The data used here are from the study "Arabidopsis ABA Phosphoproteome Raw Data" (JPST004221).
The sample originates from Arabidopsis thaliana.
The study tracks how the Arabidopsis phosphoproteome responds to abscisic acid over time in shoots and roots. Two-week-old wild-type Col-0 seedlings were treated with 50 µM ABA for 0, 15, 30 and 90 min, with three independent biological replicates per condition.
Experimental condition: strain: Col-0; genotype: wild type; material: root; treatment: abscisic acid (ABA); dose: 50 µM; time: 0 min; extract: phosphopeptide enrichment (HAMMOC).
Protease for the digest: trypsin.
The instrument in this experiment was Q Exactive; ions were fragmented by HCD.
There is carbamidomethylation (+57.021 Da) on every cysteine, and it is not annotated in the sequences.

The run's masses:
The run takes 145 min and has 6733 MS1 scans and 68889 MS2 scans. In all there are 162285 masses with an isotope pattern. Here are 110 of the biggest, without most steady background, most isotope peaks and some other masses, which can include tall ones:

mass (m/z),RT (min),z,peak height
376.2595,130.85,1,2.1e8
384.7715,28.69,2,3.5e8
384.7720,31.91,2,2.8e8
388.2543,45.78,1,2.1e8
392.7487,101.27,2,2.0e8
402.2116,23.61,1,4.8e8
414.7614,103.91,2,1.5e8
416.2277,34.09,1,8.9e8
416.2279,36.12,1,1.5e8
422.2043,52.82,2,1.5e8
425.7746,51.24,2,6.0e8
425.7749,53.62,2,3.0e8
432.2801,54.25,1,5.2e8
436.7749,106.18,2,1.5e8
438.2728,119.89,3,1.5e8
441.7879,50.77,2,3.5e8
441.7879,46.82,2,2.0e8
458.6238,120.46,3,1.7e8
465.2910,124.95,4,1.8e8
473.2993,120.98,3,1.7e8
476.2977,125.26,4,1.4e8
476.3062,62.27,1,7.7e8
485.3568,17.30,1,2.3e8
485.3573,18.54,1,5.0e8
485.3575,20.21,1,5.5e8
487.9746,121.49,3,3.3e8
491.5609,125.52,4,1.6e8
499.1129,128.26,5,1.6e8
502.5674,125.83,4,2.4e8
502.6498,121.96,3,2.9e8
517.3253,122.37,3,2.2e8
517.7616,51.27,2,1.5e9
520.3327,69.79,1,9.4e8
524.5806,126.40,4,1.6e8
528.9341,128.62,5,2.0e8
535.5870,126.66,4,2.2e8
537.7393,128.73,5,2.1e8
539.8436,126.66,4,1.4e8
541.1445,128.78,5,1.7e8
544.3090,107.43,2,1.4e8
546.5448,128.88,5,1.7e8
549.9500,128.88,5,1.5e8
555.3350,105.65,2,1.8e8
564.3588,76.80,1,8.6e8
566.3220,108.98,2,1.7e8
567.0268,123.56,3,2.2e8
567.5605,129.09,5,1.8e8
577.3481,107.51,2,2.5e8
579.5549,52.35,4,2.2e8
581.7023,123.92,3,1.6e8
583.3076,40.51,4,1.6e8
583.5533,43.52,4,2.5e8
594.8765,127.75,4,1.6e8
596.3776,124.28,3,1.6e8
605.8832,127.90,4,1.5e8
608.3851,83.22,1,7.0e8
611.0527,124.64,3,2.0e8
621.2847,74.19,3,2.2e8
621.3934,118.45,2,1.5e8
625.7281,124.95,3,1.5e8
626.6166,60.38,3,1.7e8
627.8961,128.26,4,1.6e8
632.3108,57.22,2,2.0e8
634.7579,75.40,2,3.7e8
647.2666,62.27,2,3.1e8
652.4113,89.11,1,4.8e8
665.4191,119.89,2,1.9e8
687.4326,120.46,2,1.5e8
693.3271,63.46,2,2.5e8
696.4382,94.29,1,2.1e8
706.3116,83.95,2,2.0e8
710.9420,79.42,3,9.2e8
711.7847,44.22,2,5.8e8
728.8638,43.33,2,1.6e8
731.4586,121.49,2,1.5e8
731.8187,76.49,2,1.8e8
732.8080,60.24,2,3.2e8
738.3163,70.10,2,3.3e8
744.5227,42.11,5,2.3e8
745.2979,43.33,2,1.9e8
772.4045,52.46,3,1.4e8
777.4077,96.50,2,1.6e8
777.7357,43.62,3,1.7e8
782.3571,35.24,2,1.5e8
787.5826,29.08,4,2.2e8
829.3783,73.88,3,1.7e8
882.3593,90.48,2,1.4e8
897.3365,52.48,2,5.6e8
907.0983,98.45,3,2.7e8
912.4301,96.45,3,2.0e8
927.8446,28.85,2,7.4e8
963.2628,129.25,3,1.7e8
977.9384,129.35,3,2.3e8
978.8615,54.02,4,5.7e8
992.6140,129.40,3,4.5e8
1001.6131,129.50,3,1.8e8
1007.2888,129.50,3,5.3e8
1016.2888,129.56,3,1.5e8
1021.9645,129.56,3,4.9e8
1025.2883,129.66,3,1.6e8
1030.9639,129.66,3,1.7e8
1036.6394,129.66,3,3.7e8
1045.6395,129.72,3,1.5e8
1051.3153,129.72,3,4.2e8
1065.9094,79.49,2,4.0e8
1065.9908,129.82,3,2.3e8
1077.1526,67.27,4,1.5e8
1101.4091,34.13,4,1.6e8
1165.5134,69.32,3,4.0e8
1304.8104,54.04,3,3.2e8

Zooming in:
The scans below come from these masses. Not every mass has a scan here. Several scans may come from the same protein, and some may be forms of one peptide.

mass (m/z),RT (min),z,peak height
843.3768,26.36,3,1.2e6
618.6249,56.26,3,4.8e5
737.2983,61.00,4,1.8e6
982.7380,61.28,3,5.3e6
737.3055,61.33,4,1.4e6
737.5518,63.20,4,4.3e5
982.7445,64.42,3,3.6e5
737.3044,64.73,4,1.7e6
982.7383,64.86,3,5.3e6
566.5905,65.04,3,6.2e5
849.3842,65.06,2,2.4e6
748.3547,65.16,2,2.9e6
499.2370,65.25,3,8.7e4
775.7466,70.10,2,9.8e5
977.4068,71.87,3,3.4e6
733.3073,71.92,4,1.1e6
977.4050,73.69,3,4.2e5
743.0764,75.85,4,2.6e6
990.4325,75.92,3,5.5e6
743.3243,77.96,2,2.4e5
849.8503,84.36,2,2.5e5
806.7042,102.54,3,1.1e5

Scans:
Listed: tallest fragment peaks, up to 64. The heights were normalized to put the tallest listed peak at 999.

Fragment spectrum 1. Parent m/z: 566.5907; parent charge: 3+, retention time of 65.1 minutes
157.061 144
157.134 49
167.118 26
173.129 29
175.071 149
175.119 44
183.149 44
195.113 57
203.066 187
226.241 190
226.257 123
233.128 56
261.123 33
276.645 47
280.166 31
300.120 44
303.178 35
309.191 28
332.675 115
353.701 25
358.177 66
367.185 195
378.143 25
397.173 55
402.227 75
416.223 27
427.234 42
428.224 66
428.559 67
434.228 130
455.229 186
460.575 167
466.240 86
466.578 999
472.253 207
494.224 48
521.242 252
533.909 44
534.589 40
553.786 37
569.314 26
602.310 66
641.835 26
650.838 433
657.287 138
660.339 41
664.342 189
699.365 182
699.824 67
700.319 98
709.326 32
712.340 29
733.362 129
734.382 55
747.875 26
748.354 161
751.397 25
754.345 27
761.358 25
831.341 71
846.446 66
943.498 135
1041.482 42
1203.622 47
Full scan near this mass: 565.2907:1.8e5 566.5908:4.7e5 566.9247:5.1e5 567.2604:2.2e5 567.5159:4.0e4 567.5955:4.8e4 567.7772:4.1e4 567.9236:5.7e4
Labelled peaks: 167.118 is internal PP-CO, 175.071 is a2, 175.119 is y1, 195.113 is internal PP, 203.066 is b2, 233.128 is internal PY-CO, 261.123 is internal PY, 300.120 is b3, 303.178 is y2, 332.675 is y5++, 358.177 is internal PPY, 367.185 is y6-H3PO4++, 378.143 is internal PIS(ph), 397.173 is b4, 455.229 is internal PPPY, 466.240 is y3, 472.253 is y8-H3PO4++, 494.224 is b5, 521.242 is y8++, 553.786 is y9-H3PO4++, 602.310 is y10-H3PO4++, 650.838 is y11-H3PO4++, 657.287 is b6, 664.342 is y5, 699.365 is y12-H3PO4++, 699.824 is y11++, 700.319 is y11++ isotope, 733.362 is y6-H3PO4, 748.354 is y12++, 754.345 is b7, 831.341 is y6, 846.446 is y7-H3PO4, 943.498 is y8-H3PO4, 1041.482 is y8, 1203.622 is y10-H3PO4
Assignment: SDPPPYPIS(ph)PTYQR
Chance of being right: 0.99
Protein: hypothetical protein (At2g30710, A0A178VNP5)

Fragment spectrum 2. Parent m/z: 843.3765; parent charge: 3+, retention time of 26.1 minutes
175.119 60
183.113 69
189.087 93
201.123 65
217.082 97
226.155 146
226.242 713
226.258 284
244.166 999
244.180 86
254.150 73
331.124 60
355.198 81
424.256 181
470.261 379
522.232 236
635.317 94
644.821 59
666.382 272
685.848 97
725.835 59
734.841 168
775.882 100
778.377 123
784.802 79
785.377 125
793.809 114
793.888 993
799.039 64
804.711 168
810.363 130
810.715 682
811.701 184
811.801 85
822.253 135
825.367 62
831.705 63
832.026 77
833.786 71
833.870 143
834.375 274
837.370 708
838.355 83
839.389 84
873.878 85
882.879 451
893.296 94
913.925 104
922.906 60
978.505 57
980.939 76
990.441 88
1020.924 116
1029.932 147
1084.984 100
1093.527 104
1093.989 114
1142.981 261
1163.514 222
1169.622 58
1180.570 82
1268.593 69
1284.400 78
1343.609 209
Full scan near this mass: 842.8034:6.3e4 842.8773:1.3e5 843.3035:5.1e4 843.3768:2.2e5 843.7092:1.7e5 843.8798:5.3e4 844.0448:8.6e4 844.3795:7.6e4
Labelled peaks: 189.087 is a2, 217.082 is b2, 226.155 is y2-H2O, 244.166 is y2, 355.198 is y3-H2O, 470.261 is y4, 644.821 is y11++, 666.382 is y6, 810.715 is p-H3PO4+++, 837.370 is p-H2O+++, 882.879 is b17-H3PO4++, 913.925 is y16++, 980.939 is b19-H3PO4++, 1020.924 is b19-H2O++, 1029.932 is b19++, 1093.989 is b21-H3PO4++, 1142.981 is b21++
Assignment: ESSSSSHSQHGEDRVAT(ph)PVPEPK
Chance of being right: 0.70
Protein: Predicted proline-rich protein (At4g28300, Q9M0H8), if the peptide is right

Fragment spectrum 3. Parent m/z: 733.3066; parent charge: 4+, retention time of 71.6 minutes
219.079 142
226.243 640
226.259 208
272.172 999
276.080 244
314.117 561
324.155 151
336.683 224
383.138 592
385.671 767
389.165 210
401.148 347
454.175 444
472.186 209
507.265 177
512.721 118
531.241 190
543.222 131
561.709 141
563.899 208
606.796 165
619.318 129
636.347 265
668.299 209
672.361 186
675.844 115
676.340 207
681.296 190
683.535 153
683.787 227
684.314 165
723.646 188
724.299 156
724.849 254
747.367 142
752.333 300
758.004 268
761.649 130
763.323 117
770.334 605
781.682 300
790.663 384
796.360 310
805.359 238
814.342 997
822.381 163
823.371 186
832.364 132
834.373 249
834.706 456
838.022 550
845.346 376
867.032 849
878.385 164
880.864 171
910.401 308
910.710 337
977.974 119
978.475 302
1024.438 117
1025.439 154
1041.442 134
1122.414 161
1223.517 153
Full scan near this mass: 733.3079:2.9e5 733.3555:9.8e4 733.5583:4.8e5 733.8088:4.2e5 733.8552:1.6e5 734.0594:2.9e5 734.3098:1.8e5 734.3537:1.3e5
Labelled peaks: 219.079 is internal MS, 272.172 is y2, 314.117 is b3-H2O, 324.155 is internal PPE, 336.683 is y6-H3PO4++, 385.671 is y6++, 401.148 is b4-H2O, 472.186 is b5-H2O, 512.721 is y9-H3PO4++, 543.222 is b6-H2O, 561.709 is y9++, 563.899 is y14+++, 672.361 is y6-H3PO4, 761.649 is y20+++, 770.334 is y6, 790.663 is y21+++, 796.360 is y14-H3PO4++, 814.342 is y22+++, 838.022 is y23+++, 845.346 is y14++, 867.032 is y24+++, 880.864 is y15++, 910.710 is y25+++, 1024.438 is y9-H3PO4, 1122.414 is y9, 1223.517 is b13-H2O
Assignment: EAMSAASDGNHVAPPELMGQS(ph)PPHS(ph)PR
Chance of being right: 0.90
Protein: SNF1-related protein kinase regulatory subunit beta-2 (KINB2, Q9SCY5)

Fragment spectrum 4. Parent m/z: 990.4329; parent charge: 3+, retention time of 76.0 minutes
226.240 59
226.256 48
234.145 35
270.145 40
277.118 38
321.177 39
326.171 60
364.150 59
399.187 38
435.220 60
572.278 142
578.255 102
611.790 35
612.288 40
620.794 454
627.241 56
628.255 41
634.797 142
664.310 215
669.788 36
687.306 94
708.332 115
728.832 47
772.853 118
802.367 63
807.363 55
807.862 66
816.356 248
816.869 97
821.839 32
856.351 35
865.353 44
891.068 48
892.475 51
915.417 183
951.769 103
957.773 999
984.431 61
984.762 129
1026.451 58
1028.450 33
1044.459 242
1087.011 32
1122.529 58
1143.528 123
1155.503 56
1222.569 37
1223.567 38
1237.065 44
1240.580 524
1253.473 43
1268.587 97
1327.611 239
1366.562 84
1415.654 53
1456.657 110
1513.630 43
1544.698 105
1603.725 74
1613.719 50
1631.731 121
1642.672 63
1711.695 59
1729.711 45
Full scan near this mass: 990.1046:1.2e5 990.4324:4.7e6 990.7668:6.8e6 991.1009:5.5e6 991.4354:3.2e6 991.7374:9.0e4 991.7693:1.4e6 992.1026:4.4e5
Labelled peaks: 234.145 is y2, 270.145 is b3-H3PO4, 277.118 is internal FE, 321.177 is y3, 326.171 is internal PVE, 364.150 is internal FES, 399.187 is b4-H3PO4, 435.220 is y4, 572.278 is y5, 578.255 is b11-H3PO4++, 611.790 is y11-H2O++, 612.288 is y11-H2O++ isotope, 620.794 is y11++, 627.241 is b11++, 628.255 is b6-H3PO4, 634.797 is b12-H3PO4++, 664.310 is y12++, 687.306 is y6, 708.332 is b13-H3PO4++, 728.832 is y13++, 772.853 is b14-H3PO4++, 802.367 is y14++, 816.356 is y7, 821.839 is b14++, 856.351 is b15-H2O++, 865.353 is b15++, 915.417 is y8, 957.773 is p-H3PO4+++, 984.431 is p-H2O+++, 984.762 is p-NH3+++, 1026.451 is b10-H3PO4, 1044.459 is y9, 1087.011 is y19++, 1122.529 is y20++, 1143.528 is y10, 1155.503 is b11-H3PO4, 1222.569 is y11-H2O, 1223.567 is y11-H2O isotope, 1237.065 is y22++, 1240.580 is y11, 1253.473 is b11, 1268.587 is b12-H3PO4, 1327.611 is y12, 1366.562 is b12, 1415.654 is b13-H3PO4, 1456.657 is y13, 1513.630 is b13, 1544.698 is b14-H3PO4, 1603.725 is y14, 1631.731 is b15-H3PO4, 1642.672 is b14, 1711.695 is b15-H2O, 1729.711 is b15
Assignment: SLS(ph)ENDAGRNELFESPVEVEDHNSSK
Chance of being right: 0.50
Other possibilities: S(ph)LSENDAGRNELFESPVEVEDHNSSK - 0.50
Protein: hypothetical protein (At2g30710, A0A178VNP5)

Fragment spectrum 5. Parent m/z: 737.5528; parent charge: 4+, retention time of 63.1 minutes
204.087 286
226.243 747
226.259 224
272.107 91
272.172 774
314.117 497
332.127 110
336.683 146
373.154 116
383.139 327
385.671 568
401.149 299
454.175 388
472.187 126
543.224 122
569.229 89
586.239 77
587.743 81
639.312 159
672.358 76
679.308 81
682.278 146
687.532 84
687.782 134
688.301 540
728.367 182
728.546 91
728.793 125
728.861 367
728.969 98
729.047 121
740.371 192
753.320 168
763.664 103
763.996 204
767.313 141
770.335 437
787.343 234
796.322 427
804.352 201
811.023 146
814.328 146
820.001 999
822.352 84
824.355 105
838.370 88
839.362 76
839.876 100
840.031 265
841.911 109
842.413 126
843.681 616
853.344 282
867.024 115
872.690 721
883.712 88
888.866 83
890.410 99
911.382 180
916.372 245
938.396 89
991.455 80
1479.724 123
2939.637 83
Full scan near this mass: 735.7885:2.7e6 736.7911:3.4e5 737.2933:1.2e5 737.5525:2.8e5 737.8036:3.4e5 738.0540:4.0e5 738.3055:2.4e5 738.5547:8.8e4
Labelled peaks: 272.172 is y2, 314.117 is b3-H2O, 332.127 is b3, 336.683 is y6-H3PO4++, 385.671 is y6++, 401.149 is b4-H2O, 472.187 is b5-H2O, 543.224 is b6-H2O, 569.229 is y14+++, 586.239 is y10-H3PO4++, 672.358 is y6-H3PO4, 770.335 is y6, 804.352 is y14-H3PO4++, 839.362 is y7-H3PO4, 839.876 is y15-H3PO4++, 853.344 is y14++, 888.866 is y15++, 938.396 is y16++
Assignment: EAMSAASDGNHVAPPELM(ox)GQS(ph)PPHS(ph)PR with an M+1 precursor
Chance of being right: 0.80
Other possibilities: EAMSAASDGN(deam)HVAPPELM(ox)GQS(ph)PPHS(ph)PR - 0.05
Protein: SNF1-related protein kinase regulatory subunit beta-2 (KINB2, Q9SCY5)

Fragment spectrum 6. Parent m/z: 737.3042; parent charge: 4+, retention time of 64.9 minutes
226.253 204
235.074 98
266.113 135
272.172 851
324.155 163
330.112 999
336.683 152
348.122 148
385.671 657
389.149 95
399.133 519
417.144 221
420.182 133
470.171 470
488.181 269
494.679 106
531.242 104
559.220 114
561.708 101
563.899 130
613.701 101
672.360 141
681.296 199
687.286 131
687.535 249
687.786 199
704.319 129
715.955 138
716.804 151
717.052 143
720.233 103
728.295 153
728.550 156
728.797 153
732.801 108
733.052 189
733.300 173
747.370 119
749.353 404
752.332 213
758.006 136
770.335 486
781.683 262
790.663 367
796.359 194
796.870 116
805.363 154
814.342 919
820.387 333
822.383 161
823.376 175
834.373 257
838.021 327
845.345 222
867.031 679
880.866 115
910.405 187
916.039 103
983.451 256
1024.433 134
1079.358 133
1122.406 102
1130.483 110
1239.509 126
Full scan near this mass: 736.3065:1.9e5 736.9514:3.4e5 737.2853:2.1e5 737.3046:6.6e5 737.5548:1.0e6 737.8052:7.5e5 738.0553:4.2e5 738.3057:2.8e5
Against scan 3, this peptide measures about 15.99 Da heavier. Recurring here: that scan's y9++, y14++, y14+++, y15++, y21+++, y22+++, y23+++ and y24+++. Shifted by that mass, divided by the ion's charge: scan 3's y25+++ to 916.039.
Labelled peaks: 235.074 is internal M(ox)S, 272.172 is y2, 324.155 is internal PPE, 330.112 is b3-H2O, 336.683 is y6-H3PO4++, 348.122 is b3, 385.671 is y6++, 417.144 is b4-H2O, 420.182 is y7-H3PO4++, 488.181 is b5-H2O, 559.220 is b6-H2O, 561.708 is y9++, 563.899 is y14+++, 672.360 is y6-H3PO4, 687.286 is y25++++, 687.535 is y25++++ isotope, 687.786 is y25++++ 2nd isotope, 732.801 is p-H2O++++, 733.052 is p-NH3++++, 733.300 is p-NH3++++ isotope, 770.335 is y6, 790.663 is y21+++, 796.359 is y14-H3PO4++, 814.342 is y22+++, 838.021 is y23+++, 845.345 is y14++, 867.031 is y24+++, 880.866 is y15++, 916.039 is y25+++, 1024.433 is y9-H3PO4, 1122.406 is y9, 1239.509 is b13-H2O
Assignment: EAM(ox)SAASDGNHVAPPELMGQS(ph)PPHS(ph)PR
Chance of being right: 0.90
Protein: SNF1-related protein kinase regulatory subunit beta-2 (KINB2, Q9SCY5)

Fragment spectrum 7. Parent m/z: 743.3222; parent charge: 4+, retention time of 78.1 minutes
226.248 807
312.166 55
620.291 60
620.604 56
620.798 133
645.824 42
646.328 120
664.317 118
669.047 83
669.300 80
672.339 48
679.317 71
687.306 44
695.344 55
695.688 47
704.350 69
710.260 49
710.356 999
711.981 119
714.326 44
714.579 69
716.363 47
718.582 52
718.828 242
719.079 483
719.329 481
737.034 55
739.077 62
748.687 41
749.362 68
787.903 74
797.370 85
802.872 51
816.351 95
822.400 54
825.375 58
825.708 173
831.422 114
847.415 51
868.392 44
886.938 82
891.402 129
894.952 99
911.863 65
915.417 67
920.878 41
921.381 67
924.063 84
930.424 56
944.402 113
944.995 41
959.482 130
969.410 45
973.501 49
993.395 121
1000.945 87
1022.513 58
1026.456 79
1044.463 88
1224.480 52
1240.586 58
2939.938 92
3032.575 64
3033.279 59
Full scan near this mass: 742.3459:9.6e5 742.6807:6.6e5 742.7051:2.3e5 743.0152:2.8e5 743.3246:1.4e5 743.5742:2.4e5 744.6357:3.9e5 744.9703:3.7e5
Labelled peaks: 620.798 is y11++, 669.300 is y6-H2O, 687.306 is y6, 718.828 is p-H3PO4++++, 719.079 is p-H3PO4++++ isotope, 719.329 is p-H3PO4++++ 2nd isotope, 739.077 is p-NH3++++, 816.351 is y7, 915.417 is y8, 924.063 is y24+++, 930.424 is b9, 1026.456 is y9-H2O, 1044.463 is y9, 1240.586 is y11
Assignment: SLSENDAGRN(deam)ELFES(ph)PVEVEDHNSSK
Chance of being right: 0.35
Other possibilities: S(ph)LSENDAGRNELFESPVEVEDHNSSK with an M+1 precursor - 0.15; SLSENDAGRNELFES(ph)PVEVEDHNSSK with an M+1 precursor - 0.15; SLSEN(deam)DAGRNELFES(ph)PVEVEDHNSSK - 0.10
Protein: hypothetical protein (At2g30710, A0A178VNP5), if the peptide is right

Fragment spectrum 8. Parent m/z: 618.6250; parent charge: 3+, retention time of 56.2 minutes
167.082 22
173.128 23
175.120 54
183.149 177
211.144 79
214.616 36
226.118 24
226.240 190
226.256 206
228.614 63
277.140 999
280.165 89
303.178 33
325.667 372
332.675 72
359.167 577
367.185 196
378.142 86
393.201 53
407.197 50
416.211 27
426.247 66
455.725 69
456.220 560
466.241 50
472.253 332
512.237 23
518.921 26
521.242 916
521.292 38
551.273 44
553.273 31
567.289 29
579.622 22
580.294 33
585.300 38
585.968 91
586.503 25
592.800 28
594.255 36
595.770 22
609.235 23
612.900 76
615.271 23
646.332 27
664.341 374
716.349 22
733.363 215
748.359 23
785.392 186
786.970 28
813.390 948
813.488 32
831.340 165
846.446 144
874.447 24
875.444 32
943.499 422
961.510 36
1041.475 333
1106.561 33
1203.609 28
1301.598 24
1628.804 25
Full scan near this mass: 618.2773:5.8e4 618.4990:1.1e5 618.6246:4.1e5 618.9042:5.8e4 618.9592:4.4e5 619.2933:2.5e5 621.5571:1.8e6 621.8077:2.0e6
Against scan 1, this peptide measures about 156.10 Da heavier. Shared peaks include scan 1's y2, y3, y5, y5++, y6, y8, y8++ and y12++. Shifted by that mass: scan 1's b2 to 359.167 (b3 here), b3 to 456.220 (b4 here), b4 to 553.273 (b5 here), b6 to 813.390 (b7 here).
Labelled peaks: 175.120 is y1, 183.149 is internal PI-CO, 211.144 is internal PI, 228.614 is b4++, 277.140 is b5++, 303.178 is y2, 325.667 is b6++, 332.675 is y5++, 359.167 is b3, 367.185 is y6-H3PO4++, 378.142 is internal PIS(ph), 407.197 is b7++, 455.725 is b8++, 456.220 is b4, 466.241 is y3, 472.253 is y8-H3PO4++, 512.237 is y8-H2O++, 521.242 is y8++, 553.273 is b5, 567.289 is y4, 585.968 is p-H3PO4+++, 594.255 is y9-NH3++, 595.770 is b10++, 646.332 is y5-H2O, 664.341 is y5, 733.363 is y6-H3PO4, 748.359 is y12++, 785.392 is a7, 813.390 is b7, 831.340 is y6, 846.446 is y7-H3PO4, 943.499 is y8-H3PO4, 1041.475 is y8, 1106.561 is y9-H3PO4, 1203.609 is y10-H3PO4, 1301.598 is y10
Assignment: RSDPPPYPIS(ph)PTYQR
Chance of being right: 0.99
Protein: hypothetical protein (At2g30710, A0A178VNP5)

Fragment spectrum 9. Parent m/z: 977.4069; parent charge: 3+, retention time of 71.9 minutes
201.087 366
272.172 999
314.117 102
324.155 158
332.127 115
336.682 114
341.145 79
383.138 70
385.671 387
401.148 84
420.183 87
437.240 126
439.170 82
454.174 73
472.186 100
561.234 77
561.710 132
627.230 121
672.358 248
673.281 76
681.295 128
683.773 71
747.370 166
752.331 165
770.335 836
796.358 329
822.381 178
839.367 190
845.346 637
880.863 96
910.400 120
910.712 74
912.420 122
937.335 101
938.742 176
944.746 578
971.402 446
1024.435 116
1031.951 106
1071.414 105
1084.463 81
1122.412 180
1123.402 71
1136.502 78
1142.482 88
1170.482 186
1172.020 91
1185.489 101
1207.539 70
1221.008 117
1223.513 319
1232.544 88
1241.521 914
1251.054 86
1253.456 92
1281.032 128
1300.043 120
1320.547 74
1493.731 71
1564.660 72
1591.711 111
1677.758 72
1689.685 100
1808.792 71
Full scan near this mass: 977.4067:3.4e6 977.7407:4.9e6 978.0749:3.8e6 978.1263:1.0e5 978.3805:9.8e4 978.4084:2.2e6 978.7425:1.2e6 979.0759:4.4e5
The same neutral mass as scan 3, in a different charge state and at about the same time. The peaks in common include scan 3's y2, y6, y6++, y9, y9++, y14++, y15++ and y25+++.
Labelled peaks: 201.087 is b2, 272.172 is y2, 314.117 is b3-H2O, 324.155 is internal PPE, 332.127 is b3, 336.682 is y6-H3PO4++, 385.671 is y6++, 401.148 is b4-H2O, 420.183 is y7-H3PO4++, 437.240 is internal PPEL, 439.170 is y3, 472.186 is b5-H2O, 561.234 is b6, 561.710 is y9++, 627.230 is y10++, 672.358 is y6-H3PO4, 673.281 is y5, 683.773 is y11++, 752.331 is y6-H2O, 770.335 is y6, 796.358 is y14-H3PO4++, 845.346 is y14++, 880.863 is y15++, 910.712 is y25+++, 937.335 is y7, 944.746 is p-H3PO4+++, 971.402 is p-H2O+++, 1024.435 is y9-H3PO4, 1031.951 is b21-H3PO4++, 1071.414 is b11, 1084.463 is y19++, 1122.412 is y9, 1136.502 is y21-H3PO4++, 1142.482 is a12, 1170.482 is b12, 1172.020 is y22-H3PO4++, 1185.489 is y21++, 1207.539 is y23-H3PO4++, 1221.008 is y22++, 1223.513 is b13-H2O, 1241.521 is b13, 1251.054 is y24-H3PO4++, 1253.456 is y10, 1281.032 is b25-H3PO4++, 1300.043 is y24++, 1564.660 is b16, 1591.711 is y14-H3PO4, 1677.758 is b17, 1689.685 is y14, 1808.792 is b18
Assignment: EAMSAASDGNHVAPPELMGQS(ph)PPHS(ph)PR
Chance of being right: 0.99
Protein: SNF1-related protein kinase regulatory subunit beta-2 (KINB2, Q9SCY5)

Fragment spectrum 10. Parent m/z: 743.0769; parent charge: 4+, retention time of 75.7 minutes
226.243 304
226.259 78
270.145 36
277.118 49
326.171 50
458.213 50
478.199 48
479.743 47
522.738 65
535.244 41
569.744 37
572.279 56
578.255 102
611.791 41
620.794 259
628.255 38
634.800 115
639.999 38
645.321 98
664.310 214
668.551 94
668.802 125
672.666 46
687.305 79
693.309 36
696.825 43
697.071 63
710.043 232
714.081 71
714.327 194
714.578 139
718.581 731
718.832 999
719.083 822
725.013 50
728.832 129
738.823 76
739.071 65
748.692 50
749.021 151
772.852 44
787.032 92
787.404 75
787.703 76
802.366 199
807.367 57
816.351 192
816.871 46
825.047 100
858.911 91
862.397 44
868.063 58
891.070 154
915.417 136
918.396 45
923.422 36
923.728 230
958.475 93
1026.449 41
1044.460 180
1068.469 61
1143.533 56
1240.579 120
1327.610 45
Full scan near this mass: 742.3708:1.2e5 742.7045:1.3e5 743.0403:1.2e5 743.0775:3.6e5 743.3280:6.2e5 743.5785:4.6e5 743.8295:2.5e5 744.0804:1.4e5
Labelled peaks: 270.145 is b3-H3PO4, 277.118 is internal FE, 326.171 is internal PVE, 458.213 is y8++, 522.738 is y9++, 535.244 is y14+++, 572.279 is y5, 578.255 is b11-H3PO4++, 611.791 is y11-H2O++, 620.794 is y11++, 628.255 is b6-H3PO4, 634.800 is b12-H3PO4++, 664.310 is y12++, 687.305 is y6, 718.581 is p-H3PO4++++, 718.832 is p-H3PO4++++ isotope, 719.083 is p-H3PO4++++ 2nd isotope, 725.013 is y19+++, 728.832 is y13++, 738.823 is p-NH3++++, 739.071 is p-NH3++++ isotope, 748.692 is y20+++, 772.852 is b14-H3PO4++, 787.032 is y21+++, 802.366 is y14++, 816.351 is y7, 825.047 is y22+++, 858.911 is y15++, 868.063 is y23+++, 915.417 is y8, 923.422 is y16++, 1026.449 is b10-H3PO4, 1044.460 is y9, 1068.469 is b19-H2O++, 1143.533 is y10, 1240.579 is y11, 1327.610 is y12
Assignment: S(ph)LSENDAGRNELFESPVEVEDHNSSK
Chance of being right: 0.50
Other possibilities: SLS(ph)ENDAGRNELFESPVEVEDHNSSK - 0.45
Protein: hypothetical protein (At2g30710, A0A178VNP5)

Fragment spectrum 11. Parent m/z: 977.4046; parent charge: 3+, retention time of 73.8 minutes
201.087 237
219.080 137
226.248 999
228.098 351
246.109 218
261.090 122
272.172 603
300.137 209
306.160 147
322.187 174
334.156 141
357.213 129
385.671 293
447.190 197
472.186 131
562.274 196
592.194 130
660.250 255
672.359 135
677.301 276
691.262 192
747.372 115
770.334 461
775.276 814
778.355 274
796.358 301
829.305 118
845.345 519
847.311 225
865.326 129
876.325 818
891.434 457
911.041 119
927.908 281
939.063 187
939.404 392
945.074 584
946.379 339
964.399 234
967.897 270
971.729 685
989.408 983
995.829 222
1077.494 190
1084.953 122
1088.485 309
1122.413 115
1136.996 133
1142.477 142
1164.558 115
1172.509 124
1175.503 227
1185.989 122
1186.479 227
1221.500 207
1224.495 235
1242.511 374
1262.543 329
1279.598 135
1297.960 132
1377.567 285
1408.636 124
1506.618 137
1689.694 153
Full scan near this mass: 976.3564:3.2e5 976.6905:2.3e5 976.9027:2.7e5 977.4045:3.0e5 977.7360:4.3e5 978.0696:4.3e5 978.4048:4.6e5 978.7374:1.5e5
Same neutral mass as scan 3, in a different charge state, but 2 min later. The peaks in common include that scan's y2, y6, y6++, y9 and y14++.
Labelled peaks: 201.087 is b2, 272.172 is y2, 385.671 is y6++, 472.186 is b5-H2O, 672.359 is y6-H3PO4, 770.334 is y6, 796.358 is y14-H3PO4++, 845.345 is y14++, 971.729 is p-NH3+++, 1122.413 is y9, 1224.495 is b13-NH3, 1689.694 is y14
Assignment: EAMSAASDGNHVAPPELMGQS(ph)PPHS(ph)PR
Chance of being right: 0.60
Protein: SNF1-related protein kinase regulatory subunit beta-2 (KINB2, Q9SCY5), if the peptide is right

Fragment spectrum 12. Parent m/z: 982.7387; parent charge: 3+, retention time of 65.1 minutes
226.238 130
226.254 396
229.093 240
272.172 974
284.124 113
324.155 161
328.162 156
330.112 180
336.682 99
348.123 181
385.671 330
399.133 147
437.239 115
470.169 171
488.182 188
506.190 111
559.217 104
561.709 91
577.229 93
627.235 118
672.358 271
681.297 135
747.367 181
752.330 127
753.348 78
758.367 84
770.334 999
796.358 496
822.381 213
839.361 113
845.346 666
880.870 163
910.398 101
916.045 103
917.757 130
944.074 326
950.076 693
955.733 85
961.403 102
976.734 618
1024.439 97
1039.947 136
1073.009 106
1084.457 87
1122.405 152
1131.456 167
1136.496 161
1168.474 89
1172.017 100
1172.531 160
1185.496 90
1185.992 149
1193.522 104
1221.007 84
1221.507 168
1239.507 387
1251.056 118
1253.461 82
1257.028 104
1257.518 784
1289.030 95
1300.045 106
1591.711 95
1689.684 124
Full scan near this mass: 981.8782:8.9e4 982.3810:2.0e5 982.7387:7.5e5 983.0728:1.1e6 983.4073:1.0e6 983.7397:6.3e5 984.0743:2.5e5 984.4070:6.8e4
The same neutral mass as scan 6, in a different charge state and at about the same time. The peaks in common include that scan's y2, y6, y6++, y9, y9++, y14++, y15++ and y25+++.
Labelled peaks: 272.172 is y2, 284.124 is b3-CH4SO, 324.155 is internal PPE, 330.112 is b3-H2O, 336.682 is y6-H3PO4++, 348.123 is b3, 385.671 is y6++, 437.239 is internal PPEL, 488.182 is b5-H2O, 506.190 is b5, 559.217 is b6-H2O, 561.709 is y9++, 577.229 is b6, 627.235 is y10++, 672.358 is y6-H3PO4, 752.330 is y6-H2O, 770.334 is y6, 796.358 is y14-H3PO4++, 839.361 is y7-H3PO4, 845.346 is y14++, 880.870 is y15++, 916.045 is y25+++, 950.076 is p-H3PO4+++, 961.403 is p-CH4SO+++, 976.734 is p-H2O+++, 1024.439 is y9-H3PO4, 1039.947 is b21-H3PO4++, 1084.457 is y19++, 1122.405 is y9, 1136.496 is y21-H3PO4++, 1168.474 is b12-H2O, 1172.017 is y22-H3PO4++, 1185.496 is y21++, 1185.992 is b23++, 1193.522 is b13-CH4SO, 1221.007 is y22++, 1221.507 is y22++ isotope, 1239.507 is b13-H2O, 1251.056 is y24-H3PO4++, 1253.461 is y10, 1257.518 is b13, 1289.030 is b25-H3PO4++, 1300.045 is y24++, 1591.711 is y14-H3PO4, 1689.684 is y14
Assignment: EAM(ox)SAASDGNHVAPPELMGQS(ph)PPHS(ph)PR
Chance of being right: 0.90
Protein: SNF1-related protein kinase regulatory subunit beta-2 (KINB2, Q9SCY5)

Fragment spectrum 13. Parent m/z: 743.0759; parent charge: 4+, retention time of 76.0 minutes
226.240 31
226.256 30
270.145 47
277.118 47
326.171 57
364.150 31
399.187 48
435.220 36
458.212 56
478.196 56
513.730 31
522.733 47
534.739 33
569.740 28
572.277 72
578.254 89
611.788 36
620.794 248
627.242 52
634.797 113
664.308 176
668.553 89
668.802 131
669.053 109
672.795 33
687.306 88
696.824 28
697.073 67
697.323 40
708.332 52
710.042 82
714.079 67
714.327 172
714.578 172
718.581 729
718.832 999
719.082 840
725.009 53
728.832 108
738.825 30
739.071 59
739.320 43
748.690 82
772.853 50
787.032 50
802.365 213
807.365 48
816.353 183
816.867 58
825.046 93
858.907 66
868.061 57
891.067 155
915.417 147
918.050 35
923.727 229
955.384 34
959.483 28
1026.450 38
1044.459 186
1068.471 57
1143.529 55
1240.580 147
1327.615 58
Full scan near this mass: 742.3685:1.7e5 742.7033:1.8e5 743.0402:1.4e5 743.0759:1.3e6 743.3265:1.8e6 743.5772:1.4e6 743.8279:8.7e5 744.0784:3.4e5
Labelled peaks: 270.145 is b3-H3PO4, 277.118 is internal FE, 326.171 is internal PVE, 364.150 is internal FES, 399.187 is b4-H3PO4, 435.220 is y4, 458.212 is y8++, 513.730 is b10-H3PO4++, 522.733 is y9++, 572.277 is y5, 578.254 is b11-H3PO4++, 611.788 is y11-H2O++, 620.794 is y11++, 627.242 is b11++, 634.797 is b12-H3PO4++, 664.308 is y12++, 687.306 is y6, 708.332 is b13-H3PO4++, 718.581 is p-H3PO4++++, 718.832 is p-H3PO4++++ isotope, 719.082 is p-H3PO4++++ 2nd isotope, 725.009 is y19+++, 728.832 is y13++, 738.825 is p-NH3++++, 739.071 is p-NH3++++ isotope, 739.320 is p-NH3++++ 2nd isotope, 748.690 is y20+++, 772.853 is b14-H3PO4++, 787.032 is y21+++, 802.365 is y14++, 816.353 is y7, 825.046 is y22+++, 858.907 is y15++, 868.061 is y23+++, 915.417 is y8, 923.727 is y24+++, 1044.459 is y9, 1068.471 is b19-H2O++, 1143.529 is y10, 1240.580 is y11, 1327.615 is y12
Assignment: SLS(ph)ENDAGRNELFESPVEVEDHNSSK
Chance of being right: 0.50
Other possibilities: S(ph)LSENDAGRNELFESPVEVEDHNSSK - 0.45
Protein: hypothetical protein (At2g30710, A0A178VNP5)

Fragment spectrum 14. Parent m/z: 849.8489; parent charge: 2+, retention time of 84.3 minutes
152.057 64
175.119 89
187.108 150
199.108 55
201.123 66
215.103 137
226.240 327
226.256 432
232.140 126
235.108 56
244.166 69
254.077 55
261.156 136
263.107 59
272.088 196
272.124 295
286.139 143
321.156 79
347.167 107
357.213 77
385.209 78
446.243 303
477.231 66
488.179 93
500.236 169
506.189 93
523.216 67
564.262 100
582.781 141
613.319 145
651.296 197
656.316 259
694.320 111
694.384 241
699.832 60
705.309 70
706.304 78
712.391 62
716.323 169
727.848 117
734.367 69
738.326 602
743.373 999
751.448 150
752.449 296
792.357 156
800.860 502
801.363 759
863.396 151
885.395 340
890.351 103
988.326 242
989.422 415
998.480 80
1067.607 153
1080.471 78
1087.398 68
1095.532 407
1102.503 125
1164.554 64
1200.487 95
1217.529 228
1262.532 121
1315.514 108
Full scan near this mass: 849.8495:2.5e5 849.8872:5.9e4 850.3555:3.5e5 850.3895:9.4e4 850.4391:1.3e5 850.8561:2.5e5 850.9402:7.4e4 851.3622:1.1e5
Labelled peaks: 261.156 is y2, 272.088 is b3-H2O, 477.231 is y4, 506.189 is b5-H3PO4, 564.262 is y5, 582.781 is y11-H3PO4++, 651.296 is y6, 656.316 is y12-H3PO4++, 699.832 is y13-H3PO4++, 705.309 is y12++, 716.323 is b7-H3PO4, 738.326 is y7, 800.860 is p-H3PO4++, 801.363 is p-H3PO4++ isotope, 863.396 is b8-H3PO4, 885.395 is y8, 998.480 is y9, 1095.532 is y10, 1164.554 is y11-H3PO4, 1262.532 is y11
Assignment: DSSFS(ph)PLFSSSSENK
Chance of being right: 0.99
Protein: Zinc finger protein JACKDAW (JKD, Q700D2)

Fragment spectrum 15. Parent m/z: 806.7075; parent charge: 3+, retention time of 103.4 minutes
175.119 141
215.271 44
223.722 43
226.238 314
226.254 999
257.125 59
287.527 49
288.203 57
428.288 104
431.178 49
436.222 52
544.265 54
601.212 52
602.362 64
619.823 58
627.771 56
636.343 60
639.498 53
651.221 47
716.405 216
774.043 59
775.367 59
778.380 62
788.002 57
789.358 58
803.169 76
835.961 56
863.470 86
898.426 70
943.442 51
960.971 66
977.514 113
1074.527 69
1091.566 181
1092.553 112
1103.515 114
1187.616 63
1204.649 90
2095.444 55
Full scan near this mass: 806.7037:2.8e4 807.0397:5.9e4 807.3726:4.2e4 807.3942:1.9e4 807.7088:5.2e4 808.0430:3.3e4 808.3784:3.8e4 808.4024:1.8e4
Labelled peaks: 175.119 is y1, 288.203 is y2, 602.362 is y5, 716.405 is y6, 774.043 is p-H3PO4+++, 863.470 is y7, 977.514 is y8, 1074.527 is y9-NH3, 1091.566 is y9, 1187.616 is y10-NH3, 1204.649 is y10
Assignment: SSS(ph)PM(ox)MIQQQLNNFNTNVLR
Chance of being right: 0.45
Other possibilities: S(ph)SSPMM(ox)IQQQLNNFNTNVLR - 0.15; S(ph)SSPM(ox)MIQQQLNNFNTNVLR - 0.15; SS(ph)SPM(ox)MIQQQLNNFNTNVLR - 0.15
Protein: Zinc finger protein JACKDAW (JKD, Q700D2)

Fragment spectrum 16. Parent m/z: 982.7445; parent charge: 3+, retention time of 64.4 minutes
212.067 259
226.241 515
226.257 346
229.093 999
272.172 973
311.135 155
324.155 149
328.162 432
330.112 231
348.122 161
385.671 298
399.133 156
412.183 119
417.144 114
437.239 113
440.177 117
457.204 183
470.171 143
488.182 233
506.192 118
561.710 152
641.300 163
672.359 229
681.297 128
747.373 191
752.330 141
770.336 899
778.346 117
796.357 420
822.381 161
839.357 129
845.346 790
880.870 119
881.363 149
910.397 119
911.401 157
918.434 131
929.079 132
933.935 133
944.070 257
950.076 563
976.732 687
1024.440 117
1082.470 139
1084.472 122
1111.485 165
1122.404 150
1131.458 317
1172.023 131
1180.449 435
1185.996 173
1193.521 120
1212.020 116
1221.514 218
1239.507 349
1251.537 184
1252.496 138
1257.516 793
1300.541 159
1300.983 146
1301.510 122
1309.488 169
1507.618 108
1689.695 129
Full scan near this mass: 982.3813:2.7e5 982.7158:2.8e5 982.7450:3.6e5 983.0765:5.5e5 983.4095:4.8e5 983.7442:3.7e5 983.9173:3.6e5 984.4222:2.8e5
The same precursor as scan 12. Recurring here: that scan's y6, y6++, y9, y9++, y14, y14++, y15++ and y19++.
Labelled peaks: 272.172 is y2, 324.155 is internal PPE, 330.112 is b3-H2O, 348.122 is b3, 385.671 is y6++, 417.144 is b4-H2O, 437.239 is internal PPEL, 488.182 is b5-H2O, 506.192 is b5, 561.710 is y9++, 672.359 is y6-H3PO4, 752.330 is y6-H2O, 770.336 is y6, 796.357 is y14-H3PO4++, 839.357 is y7-H3PO4, 845.346 is y14++, 880.870 is y15++, 950.076 is p-H3PO4+++, 976.732 is p-H2O+++, 1024.440 is y9-H3PO4, 1084.472 is y19++, 1122.404 is y9, 1172.023 is y22-H3PO4++, 1185.996 is b23++, 1193.521 is b13-CH4SO, 1239.507 is b13-H2O, 1257.516 is b13, 1689.695 is y14
Assignment: EAM(ox)SAASDGNHVAPPELMGQS(ph)PPHS(ph)PR
Chance of being right: 0.90
Protein: SNF1-related protein kinase regulatory subunit beta-2 (KINB2, Q9SCY5)

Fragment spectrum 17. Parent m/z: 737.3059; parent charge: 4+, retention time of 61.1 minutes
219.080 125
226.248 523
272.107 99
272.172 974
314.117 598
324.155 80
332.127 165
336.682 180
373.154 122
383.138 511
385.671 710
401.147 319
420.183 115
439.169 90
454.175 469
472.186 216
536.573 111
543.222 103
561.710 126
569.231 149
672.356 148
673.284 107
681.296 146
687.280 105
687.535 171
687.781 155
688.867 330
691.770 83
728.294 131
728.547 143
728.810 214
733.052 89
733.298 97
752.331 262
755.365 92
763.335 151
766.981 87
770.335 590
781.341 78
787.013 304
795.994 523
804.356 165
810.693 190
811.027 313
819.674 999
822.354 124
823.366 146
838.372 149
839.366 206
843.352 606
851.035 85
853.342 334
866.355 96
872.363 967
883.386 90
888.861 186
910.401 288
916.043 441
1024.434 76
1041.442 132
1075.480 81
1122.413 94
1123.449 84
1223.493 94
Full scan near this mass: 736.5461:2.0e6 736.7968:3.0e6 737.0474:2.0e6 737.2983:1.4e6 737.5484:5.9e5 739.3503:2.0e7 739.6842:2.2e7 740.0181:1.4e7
The same neutral mass as scan 12, in a different charge state, but 4 min earlier. A modification may sit on another residue here, which would move the fragments between the two sites. Shared peaks include scan 12's y2, y6, y6++, y9, y9++ and y25+++.
Labelled peaks: 219.080 is internal MS, 272.172 is y2, 314.117 is b3-H2O, 324.155 is internal PPE, 332.127 is b3, 336.682 is y6-H3PO4++, 385.671 is y6++, 401.147 is b4-H2O, 420.183 is y7-H3PO4++, 439.169 is y3, 472.186 is b5-H2O, 543.222 is b6-H2O, 561.710 is y9++, 569.231 is y14+++, 672.356 is y6-H3PO4, 673.284 is y5, 687.280 is y25++++, 687.535 is y25++++ isotope, 687.781 is y25++++ 2nd isotope, 691.770 is y11++, 733.052 is p-NH3++++, 733.298 is p-NH3++++ isotope, 752.331 is y6-H2O, 766.981 is y20+++, 770.335 is y6, 795.994 is y21+++, 804.356 is y14-H3PO4++, 819.674 is y22+++, 843.352 is y23+++, 853.342 is y14++, 872.363 is y24+++, 888.861 is y15++, 916.043 is y25+++, 1024.434 is y9-H3PO4, 1122.413 is y9
Assignment: EAMSAASDGNHVAPPELM(ox)GQS(ph)PPHS(ph)PR
Chance of being right: 0.99
Protein: SNF1-related protein kinase regulatory subunit beta-2 (KINB2, Q9SCY5)

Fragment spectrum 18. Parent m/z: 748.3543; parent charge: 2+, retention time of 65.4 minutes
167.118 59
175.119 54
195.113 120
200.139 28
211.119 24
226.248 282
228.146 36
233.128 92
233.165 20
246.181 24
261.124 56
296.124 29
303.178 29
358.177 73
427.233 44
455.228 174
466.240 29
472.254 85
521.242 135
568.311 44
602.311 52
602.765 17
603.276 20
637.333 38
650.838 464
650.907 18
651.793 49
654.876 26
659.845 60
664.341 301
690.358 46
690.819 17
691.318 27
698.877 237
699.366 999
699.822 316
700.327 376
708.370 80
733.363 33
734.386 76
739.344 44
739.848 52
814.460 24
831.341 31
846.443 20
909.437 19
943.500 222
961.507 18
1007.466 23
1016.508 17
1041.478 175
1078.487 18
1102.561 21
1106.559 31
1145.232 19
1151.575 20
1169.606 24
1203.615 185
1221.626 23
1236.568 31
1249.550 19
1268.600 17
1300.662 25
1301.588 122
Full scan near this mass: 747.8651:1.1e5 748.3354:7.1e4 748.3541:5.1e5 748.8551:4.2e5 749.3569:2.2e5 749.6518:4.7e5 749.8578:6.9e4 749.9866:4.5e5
Relative to scan 1, the neutral mass is about 202.06 Da lighter. Shared peaks include that scan's y1, y2, y3, y5, y6, y8, y8++ and y11++. Moved by the same mass: that scan's b4 to 195.113 (b2 here), b6 to 455.228 (b4 here).
Labelled peaks: 167.118 is a2, 175.119 is y1, 195.113 is b2, 233.128 is internal PY-CO, 261.124 is internal PY, 303.178 is y2, 358.177 is internal PPY, 427.233 is a4, 455.228 is b4, 466.240 is y3, 472.254 is y8-H3PO4++, 521.242 is y8++, 568.311 is internal PPYPI, 602.311 is y10-H3PO4++, 650.838 is y11-H3PO4++, 664.341 is y5, 690.819 is y11-H2O++, 691.318 is y11-NH3++, 699.366 is p-H3PO4++, 699.822 is y11++, 700.327 is y11++ isotope, 733.363 is y6-H3PO4, 734.386 is b7-H3PO4, 739.344 is p-H2O++, 739.848 is p-H2O++ isotope, 831.341 is y6, 846.443 is y7-H3PO4, 943.500 is y8-H3PO4, 1041.478 is y8, 1106.559 is y9-H3PO4, 1203.615 is y10-H3PO4, 1300.662 is y11-H3PO4, 1301.588 is y10
Assignment: PPPYPIS(ph)PTYQR
Chance of being right: 0.99
Protein: hypothetical protein (At2g30710, A0A178VNP5)

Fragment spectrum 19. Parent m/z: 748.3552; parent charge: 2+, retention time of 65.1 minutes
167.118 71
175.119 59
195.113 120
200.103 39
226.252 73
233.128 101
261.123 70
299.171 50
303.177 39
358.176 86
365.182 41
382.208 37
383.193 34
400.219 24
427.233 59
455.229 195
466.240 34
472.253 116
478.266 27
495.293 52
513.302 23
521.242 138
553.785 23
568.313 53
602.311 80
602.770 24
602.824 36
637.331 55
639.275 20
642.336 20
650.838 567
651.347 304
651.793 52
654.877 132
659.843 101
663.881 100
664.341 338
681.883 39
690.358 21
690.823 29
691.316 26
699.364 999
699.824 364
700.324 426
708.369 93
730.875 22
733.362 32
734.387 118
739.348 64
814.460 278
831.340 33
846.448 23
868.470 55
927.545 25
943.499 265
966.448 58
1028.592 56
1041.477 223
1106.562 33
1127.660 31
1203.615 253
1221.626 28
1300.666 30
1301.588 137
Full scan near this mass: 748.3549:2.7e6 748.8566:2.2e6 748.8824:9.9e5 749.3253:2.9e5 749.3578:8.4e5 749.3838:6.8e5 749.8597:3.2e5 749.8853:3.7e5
Same precursor as scan 18 and at about the same time. Recurring here: scan 18's y2, y3, y5, y6, y8, y8++, y10 and y11++.
Labelled peaks: 167.118 is a2, 175.119 is y1, 195.113 is b2, 233.128 is internal PY-CO, 261.123 is internal PY, 303.177 is y2, 358.176 is internal PPY, 427.233 is a4, 455.229 is b4, 466.240 is y3, 472.253 is y8-H3PO4++, 521.242 is y8++, 553.785 is y9-H3PO4++, 568.313 is internal PPYPI, 602.311 is y10-H3PO4++, 602.770 is y9++, 650.838 is y11-H3PO4++, 664.341 is y5, 690.823 is y11-H2O++, 691.316 is y11-NH3++, 699.364 is p-H3PO4++, 699.824 is y11++, 700.324 is y11++ isotope, 733.362 is y6-H3PO4, 734.387 is b7-H3PO4, 739.348 is p-H2O++, 831.340 is y6, 846.448 is y7-H3PO4, 943.499 is y8-H3PO4, 1041.477 is y8, 1106.562 is y9-H3PO4, 1203.615 is y10-H3PO4, 1300.666 is y11-H3PO4, 1301.588 is y10
Assignment: PPPYPIS(ph)PTYQR
Chance of being right: 0.99
Protein: hypothetical protein (At2g30710, A0A178VNP5)

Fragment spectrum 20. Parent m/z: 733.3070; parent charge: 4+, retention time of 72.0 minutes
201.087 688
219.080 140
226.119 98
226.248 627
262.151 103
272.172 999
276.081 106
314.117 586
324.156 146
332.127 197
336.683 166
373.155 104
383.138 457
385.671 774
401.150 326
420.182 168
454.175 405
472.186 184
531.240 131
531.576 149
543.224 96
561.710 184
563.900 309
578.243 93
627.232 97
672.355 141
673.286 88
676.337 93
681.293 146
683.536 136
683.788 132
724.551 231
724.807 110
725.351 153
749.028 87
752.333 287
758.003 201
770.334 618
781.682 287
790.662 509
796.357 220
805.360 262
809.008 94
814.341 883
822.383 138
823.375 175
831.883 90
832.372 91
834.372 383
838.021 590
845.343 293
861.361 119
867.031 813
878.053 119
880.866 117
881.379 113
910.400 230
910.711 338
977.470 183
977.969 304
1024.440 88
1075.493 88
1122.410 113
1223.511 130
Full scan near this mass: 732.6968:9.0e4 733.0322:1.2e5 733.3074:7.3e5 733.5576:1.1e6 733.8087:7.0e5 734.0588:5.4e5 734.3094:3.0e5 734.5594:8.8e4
Same neutral mass as scan 9, at another charge and at about the same time. Shared peaks include that scan's y6, y6++, y9, y9++, y10++, y14++, y15++ and y25+++.
Labelled peaks: 201.087 is b2, 219.080 is internal MS, 272.172 is y2, 314.117 is b3-H2O, 324.156 is internal PPE, 332.127 is b3, 336.683 is y6-H3PO4++, 385.671 is y6++, 401.150 is b4-H2O, 420.182 is y7-H3PO4++, 472.186 is b5-H2O, 543.224 is b6-H2O, 561.710 is y9++, 563.900 is y14+++, 578.243 is y10-H3PO4++, 627.232 is y10++, 672.355 is y6-H3PO4, 673.286 is y5, 770.334 is y6, 790.662 is y21+++, 796.357 is y14-H3PO4++, 814.341 is y22+++, 831.883 is y15-H3PO4++, 838.021 is y23+++, 845.343 is y14++, 867.031 is y24+++, 880.866 is y15++, 910.711 is y25+++, 1024.440 is y9-H3PO4, 1122.410 is y9, 1223.511 is b13-H2O
Assignment: EAMSAASDGNHVAPPELMGQS(ph)PPHS(ph)PR
Chance of being right: 0.99
Protein: SNF1-related protein kinase regulatory subunit beta-2 (KINB2, Q9SCY5)

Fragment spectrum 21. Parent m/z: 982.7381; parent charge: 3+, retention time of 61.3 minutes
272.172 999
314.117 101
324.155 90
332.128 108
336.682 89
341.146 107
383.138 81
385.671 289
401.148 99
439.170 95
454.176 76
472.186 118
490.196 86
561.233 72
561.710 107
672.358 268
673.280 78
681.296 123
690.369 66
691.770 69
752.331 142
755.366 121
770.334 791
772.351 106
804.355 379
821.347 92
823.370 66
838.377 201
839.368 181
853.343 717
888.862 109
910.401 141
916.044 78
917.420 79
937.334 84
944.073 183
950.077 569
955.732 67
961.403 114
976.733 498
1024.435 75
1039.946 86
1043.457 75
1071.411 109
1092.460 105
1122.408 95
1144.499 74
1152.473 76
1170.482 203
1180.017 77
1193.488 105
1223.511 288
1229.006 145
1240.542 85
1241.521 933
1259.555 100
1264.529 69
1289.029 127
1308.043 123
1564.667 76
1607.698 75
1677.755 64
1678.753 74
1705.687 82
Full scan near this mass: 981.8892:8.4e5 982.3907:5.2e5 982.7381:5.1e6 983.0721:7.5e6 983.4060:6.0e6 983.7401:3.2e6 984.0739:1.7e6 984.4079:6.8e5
Same precursor as scan 12, but 4 min earlier. A modification may sit on another residue here, which would move the fragments between the two sites. Recurring here: scan 12's y2, y6, y6++, y9, y9++ and y25+++.
Labelled peaks: 272.172 is y2, 314.117 is b3-H2O, 324.155 is internal PPE, 332.128 is b3, 336.682 is y6-H3PO4++, 385.671 is y6++, 401.148 is b4-H2O, 439.170 is y3, 472.186 is b5-H2O, 490.196 is b5, 561.233 is b6, 561.710 is y9++, 672.358 is y6-H3PO4, 673.280 is y5, 691.770 is y11++, 752.331 is y6-H2O, 770.334 is y6, 804.355 is y14-H3PO4++, 821.347 is y14-CH4SO++, 853.343 is y14++, 888.862 is y15++, 916.044 is y25+++, 937.334 is y7, 950.077 is p-H3PO4+++, 961.403 is p-CH4SO+++, 976.733 is p-H2O+++, 1024.435 is y9-H3PO4, 1039.946 is b21-H3PO4++, 1071.411 is b11, 1092.460 is y19++, 1122.408 is y9, 1144.499 is y21-H3PO4++, 1152.473 is b12-H2O, 1170.482 is b12, 1180.017 is y22-H3PO4++, 1193.488 is y21++, 1223.511 is b13-H2O, 1229.006 is y22++, 1241.521 is b13, 1264.529 is y23++, 1289.029 is b25-H3PO4++, 1308.043 is y24++, 1564.667 is b16, 1607.698 is y14-H3PO4, 1677.755 is b17, 1678.753 is y15-H3PO4, 1705.687 is y14
Assignment: EAMSAASDGNHVAPPELM(ox)GQS(ph)PPHS(ph)PR
Chance of being right: 0.99
Protein: SNF1-related protein kinase regulatory subunit beta-2 (KINB2, Q9SCY5)

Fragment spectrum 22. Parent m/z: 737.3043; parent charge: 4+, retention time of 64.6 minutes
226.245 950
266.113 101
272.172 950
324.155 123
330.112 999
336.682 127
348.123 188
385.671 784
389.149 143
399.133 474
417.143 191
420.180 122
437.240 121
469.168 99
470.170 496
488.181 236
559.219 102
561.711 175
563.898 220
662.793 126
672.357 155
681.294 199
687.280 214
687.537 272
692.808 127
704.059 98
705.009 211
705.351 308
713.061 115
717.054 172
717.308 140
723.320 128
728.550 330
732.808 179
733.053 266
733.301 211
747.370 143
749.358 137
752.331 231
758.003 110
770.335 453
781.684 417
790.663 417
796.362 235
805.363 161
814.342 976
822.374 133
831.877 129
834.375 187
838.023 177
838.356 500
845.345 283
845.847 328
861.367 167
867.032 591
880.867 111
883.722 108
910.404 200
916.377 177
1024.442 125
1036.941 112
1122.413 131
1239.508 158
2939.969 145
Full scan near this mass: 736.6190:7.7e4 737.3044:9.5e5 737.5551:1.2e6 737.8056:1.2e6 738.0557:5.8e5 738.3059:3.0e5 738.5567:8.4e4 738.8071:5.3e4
The same precursor as scan 6 and at about the same time. Shared peaks include scan 6's y14++, y14+++, y15++, y21+++, y22+++, y23+++, y24+++ and y25++++.
Labelled peaks: 272.172 is y2, 324.155 is internal PPE, 330.112 is b3-H2O, 336.682 is y6-H3PO4++, 348.123 is b3, 385.671 is y6++, 417.143 is b4-H2O, 420.180 is y7-H3PO4++, 437.240 is internal PPEL, 469.168 is y7++, 488.181 is b5-H2O, 559.219 is b6-H2O, 561.711 is y9++, 563.898 is y14+++, 672.357 is y6-H3PO4, 687.280 is y25++++, 717.308 is b15-H2O++, 732.808 is p-H2O++++, 733.053 is p-NH3++++, 733.301 is p-NH3++++ isotope, 752.331 is y6-H2O, 770.335 is y6, 790.663 is y21+++, 796.362 is y14-H3PO4++, 814.342 is y22+++, 831.877 is y15-H3PO4++, 838.023 is y23+++, 838.356 is y23+++ isotope, 845.345 is y14++, 845.847 is y14++ isotope, 867.032 is y24+++, 880.867 is y15++, 1024.442 is y9-H3PO4, 1122.413 is y9, 1239.508 is b13-H2O
Assignment: EAM(ox)SAASDGNHVAPPELMGQS(ph)PPHS(ph)PR
Chance of being right: 0.90
Protein: SNF1-related protein kinase regulatory subunit beta-2 (KINB2, Q9SCY5)

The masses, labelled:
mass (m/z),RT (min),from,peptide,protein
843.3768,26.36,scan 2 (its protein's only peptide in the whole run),ESSSSSHSQHGEDRVAT(ph)PVPEPK (uncertain),"Predicted proline-rich protein (Q9M0H8), if the peptide is right (rests on one peptide)"
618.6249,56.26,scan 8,RSDPPPYPIS(ph)PTYQR,hypothetical protein (A0A178VNP5)
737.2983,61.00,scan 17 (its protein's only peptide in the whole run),EAMSAASDGNHVAPPELM(ox)GQS(ph)PPHS(ph)PR,KINB2 (rests on one peptide)
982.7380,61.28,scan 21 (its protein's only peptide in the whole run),EAMSAASDGNHVAPPELM(ox)GQS(ph)PPHS(ph)PR,KINB2 (rests on one peptide)
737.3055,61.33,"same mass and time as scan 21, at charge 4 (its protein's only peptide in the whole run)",EAMSAASDGNHVAPPELM(ox)GQS(ph)PPHS(ph)PR,KINB2 (rests on one peptide)
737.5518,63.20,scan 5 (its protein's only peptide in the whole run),EAMSAASDGNHVAPPELM(ox)GQS(ph)PPHS(ph)PR with an M+1 precursor (uncertain),KINB2 (rests on one peptide)
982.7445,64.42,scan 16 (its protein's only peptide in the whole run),EAM(ox)SAASDGNHVAPPELMGQS(ph)PPHS(ph)PR,KINB2 (rests on one peptide)
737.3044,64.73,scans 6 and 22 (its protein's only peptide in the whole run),EAM(ox)SAASDGNHVAPPELMGQS(ph)PPHS(ph)PR,KINB2 (rests on one peptide)
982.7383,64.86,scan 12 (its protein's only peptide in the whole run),EAM(ox)SAASDGNHVAPPELMGQS(ph)PPHS(ph)PR,KINB2 (rests on one peptide)
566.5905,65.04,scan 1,SDPPPYPIS(ph)PTYQR,hypothetical protein (A0A178VNP5)
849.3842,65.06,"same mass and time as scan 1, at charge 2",SDPPPYPIS(ph)PTYQR,hypothetical protein (A0A178VNP5)
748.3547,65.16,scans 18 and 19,PPPYPIS(ph)PTYQR,hypothetical protein (A0A178VNP5)
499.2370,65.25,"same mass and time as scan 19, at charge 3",PPPYPIS(ph)PTYQR,hypothetical protein (A0A178VNP5)
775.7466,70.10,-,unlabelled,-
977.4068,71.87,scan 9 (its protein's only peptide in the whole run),EAMSAASDGNHVAPPELMGQS(ph)PPHS(ph)PR,KINB2 (rests on one peptide)
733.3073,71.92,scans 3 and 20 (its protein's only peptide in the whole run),EAMSAASDGNHVAPPELMGQS(ph)PPHS(ph)PR,KINB2 (rests on one peptide)
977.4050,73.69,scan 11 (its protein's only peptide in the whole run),EAMSAASDGNHVAPPELMGQS(ph)PPHS(ph)PR (uncertain),"KINB2, if the peptide is right (rests on one peptide)"
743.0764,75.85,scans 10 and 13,S(ph)LSENDAGRNELFESPVEVEDHNSSK (site uncertain),hypothetical protein (A0A178VNP5)
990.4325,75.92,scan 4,SLS(ph)ENDAGRNELFESPVEVEDHNSSK (site uncertain),hypothetical protein (A0A178VNP5)
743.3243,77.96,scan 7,SLSENDAGRN(deam)ELFES(ph)PVEVEDHNSSK (only a guess),"hypothetical protein (A0A178VNP5), if the peptide is right"
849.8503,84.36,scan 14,DSSFS(ph)PLFSSSSENK,JKD
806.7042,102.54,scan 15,SSS(ph)PM(ox)MIQQQLNNFNTNVLR (site uncertain),JKD

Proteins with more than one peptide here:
- Scans 1, 4, 8, 10, 13, 18 and 19: 4 peptides of hypothetical protein (At2g30710, A0A178VNP5). These scans cover residues 41-81 of its 440 residues. Scan 7 may belong here too.
- Scans 14 and 15: 2 peptides of Zinc finger protein JACKDAW (JKD, Q700D2). These scans cover residues 347-361 and 413-432 of its 503 residues.